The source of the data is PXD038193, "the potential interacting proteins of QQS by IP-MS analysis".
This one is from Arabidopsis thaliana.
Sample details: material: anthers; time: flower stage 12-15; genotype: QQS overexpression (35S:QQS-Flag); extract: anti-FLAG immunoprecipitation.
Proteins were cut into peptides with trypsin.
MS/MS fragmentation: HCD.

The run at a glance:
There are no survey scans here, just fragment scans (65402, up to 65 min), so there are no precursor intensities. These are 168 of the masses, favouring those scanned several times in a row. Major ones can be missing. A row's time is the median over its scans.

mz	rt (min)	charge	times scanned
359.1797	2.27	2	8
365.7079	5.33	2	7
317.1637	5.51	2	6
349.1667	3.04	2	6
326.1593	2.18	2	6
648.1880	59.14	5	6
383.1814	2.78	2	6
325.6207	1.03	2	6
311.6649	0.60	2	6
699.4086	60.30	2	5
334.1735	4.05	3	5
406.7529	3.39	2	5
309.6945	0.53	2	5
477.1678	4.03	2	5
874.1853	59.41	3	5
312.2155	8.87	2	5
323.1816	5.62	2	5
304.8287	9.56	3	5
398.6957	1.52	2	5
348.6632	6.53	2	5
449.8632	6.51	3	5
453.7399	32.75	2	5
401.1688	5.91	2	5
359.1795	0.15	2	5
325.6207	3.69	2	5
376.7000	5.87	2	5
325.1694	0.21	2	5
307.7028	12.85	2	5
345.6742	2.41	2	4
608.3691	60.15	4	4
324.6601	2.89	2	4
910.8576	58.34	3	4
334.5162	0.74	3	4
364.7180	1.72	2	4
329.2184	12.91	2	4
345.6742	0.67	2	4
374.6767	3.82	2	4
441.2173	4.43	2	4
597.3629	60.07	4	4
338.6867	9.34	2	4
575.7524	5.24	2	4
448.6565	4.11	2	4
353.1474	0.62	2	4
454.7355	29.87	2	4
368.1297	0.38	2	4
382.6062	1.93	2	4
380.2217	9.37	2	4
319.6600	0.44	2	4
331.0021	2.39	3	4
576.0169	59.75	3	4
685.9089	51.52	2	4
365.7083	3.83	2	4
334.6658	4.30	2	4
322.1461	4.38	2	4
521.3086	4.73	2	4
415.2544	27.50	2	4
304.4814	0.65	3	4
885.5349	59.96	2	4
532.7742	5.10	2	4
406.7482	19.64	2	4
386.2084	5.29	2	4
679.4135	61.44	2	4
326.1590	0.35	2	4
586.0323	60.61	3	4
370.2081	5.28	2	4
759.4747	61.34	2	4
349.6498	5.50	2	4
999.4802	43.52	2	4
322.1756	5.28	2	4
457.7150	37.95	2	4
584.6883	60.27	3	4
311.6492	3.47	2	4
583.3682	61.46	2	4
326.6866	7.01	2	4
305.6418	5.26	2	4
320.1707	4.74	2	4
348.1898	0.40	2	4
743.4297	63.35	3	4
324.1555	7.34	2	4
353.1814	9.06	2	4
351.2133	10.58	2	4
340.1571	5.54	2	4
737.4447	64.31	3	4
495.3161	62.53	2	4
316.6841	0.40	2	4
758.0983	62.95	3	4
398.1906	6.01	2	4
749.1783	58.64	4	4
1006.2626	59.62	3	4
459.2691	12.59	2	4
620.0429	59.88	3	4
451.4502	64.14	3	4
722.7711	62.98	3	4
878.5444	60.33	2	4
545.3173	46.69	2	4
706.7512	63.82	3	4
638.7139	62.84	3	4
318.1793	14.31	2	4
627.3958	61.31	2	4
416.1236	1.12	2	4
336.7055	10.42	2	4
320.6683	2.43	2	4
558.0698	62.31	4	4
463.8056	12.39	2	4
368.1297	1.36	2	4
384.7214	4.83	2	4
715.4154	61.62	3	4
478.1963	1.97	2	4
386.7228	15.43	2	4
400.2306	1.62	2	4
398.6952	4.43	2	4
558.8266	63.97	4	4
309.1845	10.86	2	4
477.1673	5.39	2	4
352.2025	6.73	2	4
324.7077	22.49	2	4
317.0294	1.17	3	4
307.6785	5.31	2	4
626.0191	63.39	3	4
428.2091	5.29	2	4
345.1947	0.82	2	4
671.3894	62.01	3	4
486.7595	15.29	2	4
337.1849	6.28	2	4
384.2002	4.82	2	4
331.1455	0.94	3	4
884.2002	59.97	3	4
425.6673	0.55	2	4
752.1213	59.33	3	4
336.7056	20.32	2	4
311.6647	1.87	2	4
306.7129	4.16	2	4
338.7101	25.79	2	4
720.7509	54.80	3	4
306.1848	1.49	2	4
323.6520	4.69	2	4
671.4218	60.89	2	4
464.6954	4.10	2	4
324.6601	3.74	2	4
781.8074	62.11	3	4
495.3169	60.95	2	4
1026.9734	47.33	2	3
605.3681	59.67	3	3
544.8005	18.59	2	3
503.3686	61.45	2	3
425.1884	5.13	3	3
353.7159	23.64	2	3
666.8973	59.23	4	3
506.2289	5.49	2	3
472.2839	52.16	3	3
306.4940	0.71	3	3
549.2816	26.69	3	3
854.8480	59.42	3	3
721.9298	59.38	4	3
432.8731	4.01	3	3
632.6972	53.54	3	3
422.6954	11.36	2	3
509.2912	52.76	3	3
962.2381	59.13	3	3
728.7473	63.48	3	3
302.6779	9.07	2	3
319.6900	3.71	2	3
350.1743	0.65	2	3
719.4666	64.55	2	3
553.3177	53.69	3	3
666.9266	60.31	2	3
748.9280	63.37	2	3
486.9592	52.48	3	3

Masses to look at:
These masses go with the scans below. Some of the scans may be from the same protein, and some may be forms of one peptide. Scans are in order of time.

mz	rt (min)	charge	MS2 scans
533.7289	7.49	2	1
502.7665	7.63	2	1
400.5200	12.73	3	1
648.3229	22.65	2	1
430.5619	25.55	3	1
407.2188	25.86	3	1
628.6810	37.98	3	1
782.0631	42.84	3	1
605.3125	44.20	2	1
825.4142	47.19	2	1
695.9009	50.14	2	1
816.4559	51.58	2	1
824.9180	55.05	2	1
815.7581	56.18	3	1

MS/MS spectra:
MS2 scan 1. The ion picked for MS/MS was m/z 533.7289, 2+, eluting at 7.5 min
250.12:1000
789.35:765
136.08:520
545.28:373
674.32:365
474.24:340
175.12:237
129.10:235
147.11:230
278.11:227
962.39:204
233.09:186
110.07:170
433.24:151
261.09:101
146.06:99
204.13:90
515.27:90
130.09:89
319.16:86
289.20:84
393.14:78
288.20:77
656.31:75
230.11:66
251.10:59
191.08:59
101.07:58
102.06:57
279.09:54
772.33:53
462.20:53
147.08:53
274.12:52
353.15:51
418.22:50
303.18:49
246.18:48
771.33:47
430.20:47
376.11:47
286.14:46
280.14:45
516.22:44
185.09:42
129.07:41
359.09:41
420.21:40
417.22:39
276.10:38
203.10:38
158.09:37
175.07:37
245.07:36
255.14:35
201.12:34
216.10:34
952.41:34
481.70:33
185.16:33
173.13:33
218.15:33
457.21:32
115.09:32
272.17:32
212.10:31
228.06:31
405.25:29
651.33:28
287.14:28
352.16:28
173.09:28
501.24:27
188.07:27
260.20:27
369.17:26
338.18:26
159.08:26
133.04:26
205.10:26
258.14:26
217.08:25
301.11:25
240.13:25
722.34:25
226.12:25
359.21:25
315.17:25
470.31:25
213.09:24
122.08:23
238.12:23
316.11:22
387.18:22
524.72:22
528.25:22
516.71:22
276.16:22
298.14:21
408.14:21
Peak identities:
101.07 Q immonium
102.06 E immonium
129.07 int(AG)
136.08 Y immonium
158.09 y1-NH3
175.12 y1
217.08 int(DE-CO)
245.07 int(DE)
250.12 a2
261.09 b2-NH3
278.11 b2
303.18 y2
316.11 int(DEA)
376.11 b3-NH3
393.14 b3
408.14 int(YDE)
417.22 y3
457.21 y4-NH3
474.24 y4
524.72 parent-H2O(2+)
528.25 y5-NH3
545.28 y5
656.31 y6-H2O
674.32 y6
771.33 y7-H2O
772.33 y7-NH3
789.35 y7
952.41 y8
Peptide: NYDEAGNQR
Conf.: very strong, 99%
Source protein: COP9 signalosome complex subunit 2 (CSN2, Q8W207)

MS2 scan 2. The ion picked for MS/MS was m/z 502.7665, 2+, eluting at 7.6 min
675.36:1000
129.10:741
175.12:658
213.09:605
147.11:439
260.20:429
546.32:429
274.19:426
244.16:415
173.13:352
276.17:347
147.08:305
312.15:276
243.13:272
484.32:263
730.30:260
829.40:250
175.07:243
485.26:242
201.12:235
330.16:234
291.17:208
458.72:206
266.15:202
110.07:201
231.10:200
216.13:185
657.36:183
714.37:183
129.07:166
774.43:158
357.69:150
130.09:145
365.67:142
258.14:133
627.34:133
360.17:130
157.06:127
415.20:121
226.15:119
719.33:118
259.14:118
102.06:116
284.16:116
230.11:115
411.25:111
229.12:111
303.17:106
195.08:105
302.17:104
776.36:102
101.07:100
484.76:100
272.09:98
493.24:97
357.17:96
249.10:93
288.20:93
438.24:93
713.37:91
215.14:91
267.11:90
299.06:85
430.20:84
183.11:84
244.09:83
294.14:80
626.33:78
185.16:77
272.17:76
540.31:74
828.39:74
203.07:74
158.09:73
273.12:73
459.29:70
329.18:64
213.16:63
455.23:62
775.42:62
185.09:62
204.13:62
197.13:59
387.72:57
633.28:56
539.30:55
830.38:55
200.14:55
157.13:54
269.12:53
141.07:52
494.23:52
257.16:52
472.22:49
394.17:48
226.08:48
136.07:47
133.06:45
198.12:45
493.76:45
Peak identities:
102.06 a1
129.10 y1-H2O
130.09 y1-NH3
147.11 y1
213.09 b2-H2O
226.15 y2-H2O
231.10 b2
244.16 y2
302.17 a3
312.15 b3-H2O
329.18 y6-H2O(2+)
330.16 b3
387.72 y7(2+)
438.24 y8(2+)
459.29 y4
493.76 parent-H2O(2+)
546.32 y5
657.36 y6-H2O
675.36 y6
774.43 y7
Peptide: [Acetyl]-STVESSKPK
Conf.: very strong, 99%
Source protein: ATP-dependent 6-phosphofructokinase 3 (PFK3, Q94AA4)

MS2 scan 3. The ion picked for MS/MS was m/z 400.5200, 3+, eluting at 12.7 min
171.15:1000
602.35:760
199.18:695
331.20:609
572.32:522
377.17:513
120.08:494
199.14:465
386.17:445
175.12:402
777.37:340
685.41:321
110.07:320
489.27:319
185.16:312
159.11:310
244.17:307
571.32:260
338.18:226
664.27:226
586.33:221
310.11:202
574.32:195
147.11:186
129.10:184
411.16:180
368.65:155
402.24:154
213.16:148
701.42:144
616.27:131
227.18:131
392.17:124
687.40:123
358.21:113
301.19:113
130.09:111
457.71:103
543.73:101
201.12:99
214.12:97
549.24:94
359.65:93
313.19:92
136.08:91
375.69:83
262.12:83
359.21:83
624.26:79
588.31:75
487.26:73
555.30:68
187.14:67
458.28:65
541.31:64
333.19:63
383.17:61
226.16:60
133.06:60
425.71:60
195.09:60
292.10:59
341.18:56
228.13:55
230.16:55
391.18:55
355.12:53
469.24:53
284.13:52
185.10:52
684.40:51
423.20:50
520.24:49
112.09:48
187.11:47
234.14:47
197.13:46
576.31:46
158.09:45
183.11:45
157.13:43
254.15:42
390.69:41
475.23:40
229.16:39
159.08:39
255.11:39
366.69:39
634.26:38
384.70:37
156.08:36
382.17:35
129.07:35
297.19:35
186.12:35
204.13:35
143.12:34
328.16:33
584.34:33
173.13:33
Peak identities:
110.07 H immonium
112.09 R-NH3 immonium
158.09 y1-NH3
175.12 y1
201.12 a2
423.20 b4
457.71 y7(2+)
543.73 y9(2+)
549.24 y4
664.27 y5
Peptide: IDGHIDEMNR
Conf.: strong, 90%
Source protein: COP9 signalosome complex subunit 2 (CSN2, Q8W207)

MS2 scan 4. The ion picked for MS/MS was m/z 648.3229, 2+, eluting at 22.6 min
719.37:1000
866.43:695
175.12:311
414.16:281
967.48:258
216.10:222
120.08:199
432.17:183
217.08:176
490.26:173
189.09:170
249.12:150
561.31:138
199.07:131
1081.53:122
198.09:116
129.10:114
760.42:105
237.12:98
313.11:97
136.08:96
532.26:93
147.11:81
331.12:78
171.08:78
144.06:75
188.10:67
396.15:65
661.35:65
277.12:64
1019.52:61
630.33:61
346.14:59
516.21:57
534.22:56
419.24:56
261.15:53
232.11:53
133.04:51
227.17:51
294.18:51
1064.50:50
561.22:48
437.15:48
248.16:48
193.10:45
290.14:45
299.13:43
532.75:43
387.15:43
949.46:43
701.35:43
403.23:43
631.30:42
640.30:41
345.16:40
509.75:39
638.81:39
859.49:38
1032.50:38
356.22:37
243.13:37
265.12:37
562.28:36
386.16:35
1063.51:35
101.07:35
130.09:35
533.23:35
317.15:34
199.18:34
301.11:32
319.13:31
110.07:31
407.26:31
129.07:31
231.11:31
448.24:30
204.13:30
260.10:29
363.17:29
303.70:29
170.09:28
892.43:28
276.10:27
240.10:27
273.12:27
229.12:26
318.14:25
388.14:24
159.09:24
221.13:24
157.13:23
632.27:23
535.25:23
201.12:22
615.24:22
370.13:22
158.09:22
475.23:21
Peak identities:
120.08 F immonium
129.10 y1-H2O
130.09 y1-NH3
133.04 C(cam) immonium
147.11 y1
248.16 y2
249.12 a2
277.12 b2
437.15 b3
448.24 y4
562.28 y5
661.35 y6
760.42 y7
859.49 y8
1019.52 y9
Peptide: FEC[Carbamidomethyl]VVVNAETK
Conf.: strong, 90%
Source protein: Carbon catabolite repressor protein 4 homolog 1 (CCR4-1, Q8W0Z9)
Another precursor seems to contribute: DTNTFASASLDR (2+, m/z 649.30): y1 175.12, b2 217.08, y2 290.14, b3 331.12, y3 403.23, b4 432.17, y4 490.26, y7 719.37, y8 866.43, y9 967.48, y10 1081.53

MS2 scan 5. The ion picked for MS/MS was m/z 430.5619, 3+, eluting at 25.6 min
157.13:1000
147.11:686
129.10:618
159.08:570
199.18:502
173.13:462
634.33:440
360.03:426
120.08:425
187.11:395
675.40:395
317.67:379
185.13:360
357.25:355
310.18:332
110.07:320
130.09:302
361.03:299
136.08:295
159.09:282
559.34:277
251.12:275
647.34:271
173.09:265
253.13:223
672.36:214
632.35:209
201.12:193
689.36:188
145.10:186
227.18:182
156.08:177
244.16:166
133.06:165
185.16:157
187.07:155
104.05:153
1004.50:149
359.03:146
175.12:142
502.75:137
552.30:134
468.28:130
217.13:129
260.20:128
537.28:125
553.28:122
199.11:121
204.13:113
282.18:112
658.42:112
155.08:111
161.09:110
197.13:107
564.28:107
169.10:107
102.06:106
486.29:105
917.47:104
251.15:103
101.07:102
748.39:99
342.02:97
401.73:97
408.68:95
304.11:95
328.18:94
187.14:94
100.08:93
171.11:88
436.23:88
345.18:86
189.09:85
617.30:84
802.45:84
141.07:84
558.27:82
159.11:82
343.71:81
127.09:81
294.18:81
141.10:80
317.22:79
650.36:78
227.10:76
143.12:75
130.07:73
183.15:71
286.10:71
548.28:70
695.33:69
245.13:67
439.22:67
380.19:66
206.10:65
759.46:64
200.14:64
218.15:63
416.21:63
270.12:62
Peak identities:
102.06 E immonium
110.07 H immonium
129.10 y1-H2O
130.09 y1-NH3
136.08 Y immonium
147.11 y1
157.13 a2
185.13 b2
286.10 int(TSD-H2O)
304.11 int(TSD)
310.18 y2
345.18 y5(2+)
380.19 int(HLE)
401.73 y6(2+)
439.22 y3
502.75 y8(2+)
552.30 y4
553.28 y9(2+)
689.36 y5
802.45 y6
917.47 y7
1004.50 y8
Peptide: IATSDIHLEYK
Conf.: very strong, 99%
Source protein: 2-isopropylmalate synthase 1, chloroplastic (IPMS1, Q9LPR4)

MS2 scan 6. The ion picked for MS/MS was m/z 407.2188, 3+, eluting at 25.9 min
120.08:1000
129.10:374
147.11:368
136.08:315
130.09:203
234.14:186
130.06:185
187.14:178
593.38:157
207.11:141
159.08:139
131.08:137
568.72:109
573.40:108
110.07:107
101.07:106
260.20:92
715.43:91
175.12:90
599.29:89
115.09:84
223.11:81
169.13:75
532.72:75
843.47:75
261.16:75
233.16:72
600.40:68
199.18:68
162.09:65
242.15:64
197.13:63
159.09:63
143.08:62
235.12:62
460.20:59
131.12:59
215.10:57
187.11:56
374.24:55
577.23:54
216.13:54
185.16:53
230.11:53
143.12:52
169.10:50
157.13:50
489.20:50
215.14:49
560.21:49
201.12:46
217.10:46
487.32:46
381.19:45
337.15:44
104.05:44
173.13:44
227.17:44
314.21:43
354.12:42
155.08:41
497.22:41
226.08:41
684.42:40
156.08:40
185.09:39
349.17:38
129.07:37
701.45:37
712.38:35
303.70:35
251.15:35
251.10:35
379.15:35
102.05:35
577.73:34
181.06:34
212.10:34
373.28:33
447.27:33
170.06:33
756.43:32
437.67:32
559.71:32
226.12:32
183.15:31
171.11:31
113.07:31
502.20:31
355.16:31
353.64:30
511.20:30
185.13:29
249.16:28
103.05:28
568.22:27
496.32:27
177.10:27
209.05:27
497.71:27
Peak identities:
110.07 H immonium
120.08 F immonium
129.10 y1-H2O
130.09 y1-NH3
136.08 Y immonium
147.11 y1
207.11 a2
212.10 int(SAA-H2O)
217.10 b2-H2O
230.11 int(SAA)
447.27 int(PHLV)
496.32 y4
593.38 y5
756.43 y6
843.47 y7
Peptide: FSAASYPHLVK
Conf.: very strong, 98%
Source protein: Acetolactate synthase small subunit 2, chloroplastic (AHASS2, Q9FFF4)

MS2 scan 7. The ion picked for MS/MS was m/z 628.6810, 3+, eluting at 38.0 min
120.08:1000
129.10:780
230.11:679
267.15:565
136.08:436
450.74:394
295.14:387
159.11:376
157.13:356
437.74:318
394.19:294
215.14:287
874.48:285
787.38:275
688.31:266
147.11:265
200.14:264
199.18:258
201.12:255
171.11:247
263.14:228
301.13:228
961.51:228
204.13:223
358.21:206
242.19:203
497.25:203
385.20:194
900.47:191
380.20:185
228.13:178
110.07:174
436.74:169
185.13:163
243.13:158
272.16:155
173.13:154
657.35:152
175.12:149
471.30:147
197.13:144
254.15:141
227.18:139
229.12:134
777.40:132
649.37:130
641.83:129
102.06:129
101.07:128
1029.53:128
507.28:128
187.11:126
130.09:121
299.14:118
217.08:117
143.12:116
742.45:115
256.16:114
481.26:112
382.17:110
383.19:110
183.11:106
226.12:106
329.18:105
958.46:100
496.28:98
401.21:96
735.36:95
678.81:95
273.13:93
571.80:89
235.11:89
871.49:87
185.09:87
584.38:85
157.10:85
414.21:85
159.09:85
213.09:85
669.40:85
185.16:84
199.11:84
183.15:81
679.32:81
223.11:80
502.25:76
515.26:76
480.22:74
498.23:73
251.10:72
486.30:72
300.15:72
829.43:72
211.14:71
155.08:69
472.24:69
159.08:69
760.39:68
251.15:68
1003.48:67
Peak identities:
102.06 E immonium
110.07 H immonium
157.13 a2
185.13 b2
213.09 y2-NH3
230.11 y2
254.15 int(GTL-H2O)
272.16 int(GTL)
300.15 int(LEG)
358.21 y3
394.19 b7(2+)
450.74 b8(2+)
471.30 y4
480.22 int(LNDH)
507.28 b9(2+)
571.80 b10(2+)
584.38 y5
641.83 b12-H2O(2+)
688.31 b6
742.45 y7
787.38 b7
871.49 y8
900.47 b8
Peptide: ALNDHHVLLEGTLLKPN
Conf.: very strong, 99%
Source protein: Fructose-bisphosphate aldolase 5, cytosolic (FBA5, O65581)

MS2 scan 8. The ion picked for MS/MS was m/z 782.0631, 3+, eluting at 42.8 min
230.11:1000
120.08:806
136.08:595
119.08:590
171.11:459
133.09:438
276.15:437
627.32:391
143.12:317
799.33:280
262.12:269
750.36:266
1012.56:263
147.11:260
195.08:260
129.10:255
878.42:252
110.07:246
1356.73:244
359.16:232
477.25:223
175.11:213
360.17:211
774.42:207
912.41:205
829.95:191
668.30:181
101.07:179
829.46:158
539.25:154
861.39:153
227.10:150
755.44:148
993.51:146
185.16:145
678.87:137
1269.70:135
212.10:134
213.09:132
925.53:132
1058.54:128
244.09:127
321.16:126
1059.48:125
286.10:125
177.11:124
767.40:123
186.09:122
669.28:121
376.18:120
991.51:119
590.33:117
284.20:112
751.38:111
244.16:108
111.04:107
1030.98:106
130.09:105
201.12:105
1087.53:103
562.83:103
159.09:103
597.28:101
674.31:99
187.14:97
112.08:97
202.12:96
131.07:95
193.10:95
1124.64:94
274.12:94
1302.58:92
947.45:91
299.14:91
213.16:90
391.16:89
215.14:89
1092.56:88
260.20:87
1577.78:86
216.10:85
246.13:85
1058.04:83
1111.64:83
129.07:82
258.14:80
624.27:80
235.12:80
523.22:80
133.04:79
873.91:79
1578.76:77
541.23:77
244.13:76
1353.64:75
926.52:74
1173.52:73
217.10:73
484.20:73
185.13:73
Peak identities:
101.07 Q immonium
110.07 H immonium
129.10 y1-H2O
130.09 y1-NH3
133.04 C(cam) immonium
143.12 a2
147.11 y1
171.11 b2
260.20 y2
284.20 b3
477.25 y4
590.33 y5
750.36 y6
767.40 b7
861.39 y7-NH3
878.42 y7
991.51 y8
1030.98 y18(2+)
1087.53 y19(2+)
1092.56 y9
1353.64 b13
1577.78 y14
Peptide: VAIC[Carbamidomethyl]SVHPSETATLQC[Carbamidomethyl]LGC[Carbamidomethyl]LK
Conf.: strong, 90%
Source protein: Carbon catabolite repressor protein 4 homolog 1 (CCR4-1, Q8W0Z9)

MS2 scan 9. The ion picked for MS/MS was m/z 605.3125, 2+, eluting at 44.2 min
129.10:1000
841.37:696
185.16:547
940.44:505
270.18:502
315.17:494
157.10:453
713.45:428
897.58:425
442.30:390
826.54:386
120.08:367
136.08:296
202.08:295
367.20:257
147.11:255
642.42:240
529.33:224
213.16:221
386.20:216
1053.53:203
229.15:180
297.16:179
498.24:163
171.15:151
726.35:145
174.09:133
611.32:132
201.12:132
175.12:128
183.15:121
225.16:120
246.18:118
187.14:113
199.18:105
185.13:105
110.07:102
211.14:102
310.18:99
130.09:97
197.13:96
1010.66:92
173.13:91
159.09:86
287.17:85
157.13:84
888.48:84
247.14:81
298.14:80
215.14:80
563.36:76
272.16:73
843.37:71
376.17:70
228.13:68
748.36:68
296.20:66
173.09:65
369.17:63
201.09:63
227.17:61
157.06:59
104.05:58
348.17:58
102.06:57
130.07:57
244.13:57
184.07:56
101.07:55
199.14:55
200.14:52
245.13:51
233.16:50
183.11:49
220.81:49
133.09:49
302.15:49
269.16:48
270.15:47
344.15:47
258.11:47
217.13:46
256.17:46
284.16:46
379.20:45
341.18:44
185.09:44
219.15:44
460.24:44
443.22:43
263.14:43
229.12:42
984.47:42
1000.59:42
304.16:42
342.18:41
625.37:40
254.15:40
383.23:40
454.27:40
Peak identities:
104.05 M immonium
129.10 a2
130.09 y1-NH3
136.08 Y immonium
147.11 y1
157.10 b2
270.18 b3
302.15 int(IMG)
310.18 y2
344.15 int(DDI)
367.20 y3
443.22 int(LVDD)
498.24 y4
611.32 y5
726.35 y6
841.37 y7
940.44 y8
1053.53 y9
Peptide: GVLVDDIMGYK
Conf.: very strong, 99%
Source protein: Translation initiation factor eIF2B subunit epsilon (At2g34970, O64760)

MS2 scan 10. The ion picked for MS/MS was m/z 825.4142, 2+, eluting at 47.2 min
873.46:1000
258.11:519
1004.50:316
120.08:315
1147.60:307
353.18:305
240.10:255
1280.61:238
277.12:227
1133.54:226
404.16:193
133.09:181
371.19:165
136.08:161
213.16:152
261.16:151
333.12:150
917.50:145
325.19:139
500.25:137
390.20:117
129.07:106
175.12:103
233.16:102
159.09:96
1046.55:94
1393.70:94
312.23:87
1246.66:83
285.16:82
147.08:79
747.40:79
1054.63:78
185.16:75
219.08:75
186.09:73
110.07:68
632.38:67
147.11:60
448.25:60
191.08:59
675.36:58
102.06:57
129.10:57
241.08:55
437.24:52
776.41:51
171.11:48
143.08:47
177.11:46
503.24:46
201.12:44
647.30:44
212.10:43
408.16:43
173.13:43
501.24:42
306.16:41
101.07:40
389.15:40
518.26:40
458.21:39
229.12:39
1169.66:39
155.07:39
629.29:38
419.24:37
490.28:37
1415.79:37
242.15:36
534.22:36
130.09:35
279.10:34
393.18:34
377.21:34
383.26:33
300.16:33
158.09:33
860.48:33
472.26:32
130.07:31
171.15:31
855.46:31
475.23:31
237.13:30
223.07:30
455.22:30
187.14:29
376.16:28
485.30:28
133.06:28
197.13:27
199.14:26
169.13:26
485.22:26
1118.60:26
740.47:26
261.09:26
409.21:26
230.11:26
Peak identities:
102.06 E immonium
158.09 y1-NH3
175.12 y1
191.08 a2
219.08 b2
333.12 b3
376.16 a4
377.21 y3
404.16 b4
448.25 y4
485.22 b5-H2O
632.38 y6
747.40 y7
860.48 y8
917.50 y9
1046.55 y10
1147.60 y11
1246.66 y12
Peptide: SMNAVTEGIDAIATTR
Conf.: very strong, 99%
Source protein: 2-isopropylmalate synthase 1, chloroplastic (IPMS1, Q9LPR4) (or a close relative)

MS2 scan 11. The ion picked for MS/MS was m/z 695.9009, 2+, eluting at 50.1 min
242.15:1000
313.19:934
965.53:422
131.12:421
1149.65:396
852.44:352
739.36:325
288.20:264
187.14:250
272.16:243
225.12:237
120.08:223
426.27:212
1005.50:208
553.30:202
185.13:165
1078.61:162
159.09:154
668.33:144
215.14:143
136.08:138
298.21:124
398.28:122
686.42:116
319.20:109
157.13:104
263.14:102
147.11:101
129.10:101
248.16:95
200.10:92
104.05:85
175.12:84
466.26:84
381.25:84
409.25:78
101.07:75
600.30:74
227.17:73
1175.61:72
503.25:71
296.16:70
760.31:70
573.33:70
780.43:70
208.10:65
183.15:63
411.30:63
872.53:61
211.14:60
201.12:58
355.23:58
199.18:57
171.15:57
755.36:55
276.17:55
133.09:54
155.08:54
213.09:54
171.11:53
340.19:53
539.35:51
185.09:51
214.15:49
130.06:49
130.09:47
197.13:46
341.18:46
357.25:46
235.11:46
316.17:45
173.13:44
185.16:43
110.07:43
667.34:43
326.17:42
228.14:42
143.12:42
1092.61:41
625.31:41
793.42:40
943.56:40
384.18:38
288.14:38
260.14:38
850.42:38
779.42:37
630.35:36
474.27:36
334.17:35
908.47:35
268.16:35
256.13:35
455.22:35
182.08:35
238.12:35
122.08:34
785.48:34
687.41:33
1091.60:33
Peak identities:
101.07 Q immonium
120.08 F immonium
129.10 y1-H2O
130.09 y1-NH3
147.11 y1
157.13 int(AI-CO)
185.13 int(AI)
199.18 int(IL-CO)
200.10 int(QA)
214.15 a2
225.12 b2-NH3
227.17 int(IL)
235.11 int(SF)
242.15 b2
248.16 y2
296.16 b3-NH3
298.21 int(AIL)
313.19 b3
319.20 y3
398.28 a4
409.25 b4-NH3
411.30 int(AILL)
426.27 b4
466.26 y4
474.27 y9-H2O(2+)
539.35 b5
553.30 y5
630.35 y12-H2O(2+)
668.33 y6
739.36 y7
852.44 y8
965.53 y9
1078.61 y10
1149.65 y11
Peptide: LQAILLADSFATK
Conf.: very strong, 99%
Source protein: Translation initiation factor eIF2B subunit epsilon (At2g34970, O64760)

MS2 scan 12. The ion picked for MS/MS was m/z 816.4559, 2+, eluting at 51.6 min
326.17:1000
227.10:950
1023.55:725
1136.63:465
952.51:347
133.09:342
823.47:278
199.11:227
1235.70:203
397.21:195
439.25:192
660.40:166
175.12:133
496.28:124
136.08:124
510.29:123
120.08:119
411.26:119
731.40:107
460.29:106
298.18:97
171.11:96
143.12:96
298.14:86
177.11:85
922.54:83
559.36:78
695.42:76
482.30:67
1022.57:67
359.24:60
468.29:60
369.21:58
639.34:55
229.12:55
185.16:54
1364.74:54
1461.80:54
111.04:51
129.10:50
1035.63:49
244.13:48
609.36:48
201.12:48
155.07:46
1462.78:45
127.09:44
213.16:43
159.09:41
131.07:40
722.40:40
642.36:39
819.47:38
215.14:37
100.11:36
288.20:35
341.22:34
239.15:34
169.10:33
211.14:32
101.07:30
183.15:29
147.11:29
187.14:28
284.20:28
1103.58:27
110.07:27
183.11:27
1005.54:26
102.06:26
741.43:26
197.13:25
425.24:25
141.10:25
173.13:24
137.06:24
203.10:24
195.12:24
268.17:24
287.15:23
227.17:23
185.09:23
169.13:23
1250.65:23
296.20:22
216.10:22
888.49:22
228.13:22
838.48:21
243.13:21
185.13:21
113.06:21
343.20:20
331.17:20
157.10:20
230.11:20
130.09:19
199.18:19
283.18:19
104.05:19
Peak identities:
102.06 E immonium
136.08 Y immonium
143.12 a2
171.11 b2
175.12 y1
268.17 b3
284.20 int(VIA)
288.20 y2
298.14 int(APE)
326.17 int(PEV)
359.24 y3
369.21 a4
397.21 b4
439.25 int(PEVI)
460.29 y4
496.28 b5
510.29 int(PEVIA)
559.36 y5
609.36 b6
639.34 int(PEVIAE)
660.40 y6
722.40 y13-H2O(2+)
731.40 y13(2+)
823.47 y7
952.51 y8
1005.54 y9-H2O
1023.55 y9
1136.63 y10
1235.70 y11
1364.74 y12
1461.80 y13
Peptide: VAPEVIAEYTVTALR
Conf.: very strong, 99%
Source protein: Fructose-bisphosphate aldolase 5, cytosolic (FBA5, O65581)

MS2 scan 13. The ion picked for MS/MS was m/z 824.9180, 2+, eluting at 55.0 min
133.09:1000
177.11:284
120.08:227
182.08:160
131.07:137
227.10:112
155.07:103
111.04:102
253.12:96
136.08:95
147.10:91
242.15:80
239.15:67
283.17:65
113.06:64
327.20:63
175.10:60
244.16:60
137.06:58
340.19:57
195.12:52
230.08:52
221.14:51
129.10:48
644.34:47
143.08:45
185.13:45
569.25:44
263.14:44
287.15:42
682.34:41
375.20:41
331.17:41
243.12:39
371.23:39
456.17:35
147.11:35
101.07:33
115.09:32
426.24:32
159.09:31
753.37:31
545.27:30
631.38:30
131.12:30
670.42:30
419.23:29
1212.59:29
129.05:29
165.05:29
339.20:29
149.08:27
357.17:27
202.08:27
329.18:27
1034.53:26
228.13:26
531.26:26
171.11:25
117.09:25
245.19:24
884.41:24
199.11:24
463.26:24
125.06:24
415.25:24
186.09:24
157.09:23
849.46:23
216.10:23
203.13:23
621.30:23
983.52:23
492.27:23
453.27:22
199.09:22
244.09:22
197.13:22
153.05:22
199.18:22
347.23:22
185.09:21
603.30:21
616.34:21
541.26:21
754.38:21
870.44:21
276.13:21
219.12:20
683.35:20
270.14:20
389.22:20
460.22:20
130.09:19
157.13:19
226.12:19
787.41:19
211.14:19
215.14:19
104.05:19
Peak identities:
104.05 M immonium
136.08 Y immonium
182.08 y1
202.08 a2
230.08 b2
253.12 y2
419.23 y4-H2O
456.17 b4
541.26 a5
569.25 b5
682.34 b6
753.37 b7
884.41 b8
1212.59 b11
Peptide: NDPEILAMTNLIAAY
Conf.: strong, 90%
Source protein: COP9 signalosome complex subunit 2 (CSN2, Q8W207)

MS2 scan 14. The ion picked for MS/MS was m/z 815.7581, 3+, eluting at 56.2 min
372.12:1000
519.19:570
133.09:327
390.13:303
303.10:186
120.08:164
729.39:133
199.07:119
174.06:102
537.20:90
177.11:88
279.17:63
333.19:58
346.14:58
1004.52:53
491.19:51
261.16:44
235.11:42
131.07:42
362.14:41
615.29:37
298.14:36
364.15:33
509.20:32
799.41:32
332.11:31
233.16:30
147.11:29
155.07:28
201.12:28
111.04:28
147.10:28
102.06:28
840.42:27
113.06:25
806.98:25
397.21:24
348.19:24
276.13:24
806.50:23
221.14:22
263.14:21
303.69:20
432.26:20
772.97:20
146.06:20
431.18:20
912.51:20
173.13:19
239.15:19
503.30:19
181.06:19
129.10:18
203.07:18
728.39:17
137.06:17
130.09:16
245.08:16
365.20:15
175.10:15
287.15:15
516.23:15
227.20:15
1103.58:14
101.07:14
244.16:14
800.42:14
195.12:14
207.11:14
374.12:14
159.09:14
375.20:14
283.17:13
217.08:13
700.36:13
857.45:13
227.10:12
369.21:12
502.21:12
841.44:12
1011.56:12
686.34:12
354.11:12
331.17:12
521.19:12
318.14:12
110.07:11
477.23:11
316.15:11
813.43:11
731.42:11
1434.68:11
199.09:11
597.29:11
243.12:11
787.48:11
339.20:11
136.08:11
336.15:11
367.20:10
Peak identities:
101.07 Q immonium
102.06 E immonium
120.08 F immonium
129.10 y1-H2O
130.09 y1-NH3
147.11 y1
159.09 W immonium
173.13 a2
201.12 b2
298.14 b3-H2O
316.15 b3
333.19 y2
365.20 y6(2+)
432.26 y3
502.21 b5
503.30 y4
597.29 b6-H2O
615.29 b6
728.39 b7
729.39 y6
799.41 b8
840.42 y7-NH3
857.45 y7
912.51 b9
1004.52 y8
1011.56 b10
1103.58 y9
1434.68 y12
Peptide: VTDADIIALVSDEVFQPEAVWK
Conf.: moderate, 65%
Next best: VTDADLIALVSDEVFQPEAVWK, very weak, 35%
I/L variants: identical fragment masses.
Source protein: 2-isopropylmalate synthase 1, chloroplastic (IPMS1, Q9LPR4) (or a close relative)

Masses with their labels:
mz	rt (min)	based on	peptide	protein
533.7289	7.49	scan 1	NYDEAGNQR	CSN2
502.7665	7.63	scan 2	[Acetyl]-STVESSKPK	PFK3
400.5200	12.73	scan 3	IDGHIDEMNR	CSN2
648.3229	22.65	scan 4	FEC[Carbamidomethyl]VVVNAETK	CCR4-1
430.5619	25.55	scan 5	IATSDIHLEYK	IPMS1
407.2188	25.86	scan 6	FSAASYPHLVK	AHASS2
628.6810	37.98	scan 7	ALNDHHVLLEGTLLKPN	FBA5
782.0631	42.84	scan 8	VAIC[Carbamidomethyl]SVHPSETATLQC[Carbamidomethyl]LGC[Carbamidomethyl]LK	CCR4-1
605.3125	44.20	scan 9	GVLVDDIMGYK	Translation initiation factor eIF2B subunit epsilon (O64760)
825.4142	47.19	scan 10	SMNAVTEGIDAIATTR	IPMS1 (or a close relative)
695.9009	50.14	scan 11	LQAILLADSFATK	Translation initiation factor eIF2B subunit epsilon (O64760)
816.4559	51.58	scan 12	VAPEVIAEYTVTALR	FBA5
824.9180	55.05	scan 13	NDPEILAMTNLIAAY	CSN2
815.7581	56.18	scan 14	VTDADIIALVSDEVFQPEAVWK (I or L uncertain)	IPMS1 (or a close relative)

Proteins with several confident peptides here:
- Scans 1, 3 and 13: 3 peptides of COP9 signalosome complex subunit 2 (CSN2, Q8W207). These scans cover residues 260-268, 300-314 and 394-403 of its 439 residues.
- Scans 4 and 8: 2 peptides of Carbon catabolite repressor protein 4 homolog 1 (CCR4-1, Q8W0Z9). These scans cover residues 62-82 and 189-199 of its 602 residues.
- Scans 5, 10 and 14: 3 peptides of 2-isopropylmalate synthase 1, chloroplastic (IPMS1, Q9LPR4). These scans cover residues 192-202, 468-489 and 548-563 of its 631 residues. 2 of the peptides could also come from a close relative.
- Scans 7 and 12: 2 peptides of Fructose-bisphosphate aldolase 5, cytosolic (FBA5, O65581). These scans cover residues 211-227 and 238-252 of its 358 residues.
- Scans 9 and 11: 2 peptides of Translation initiation factor eIF2B subunit epsilon (At2g34970, O64760). These scans cover residues 25-37 and 265-275 of its 730 residues.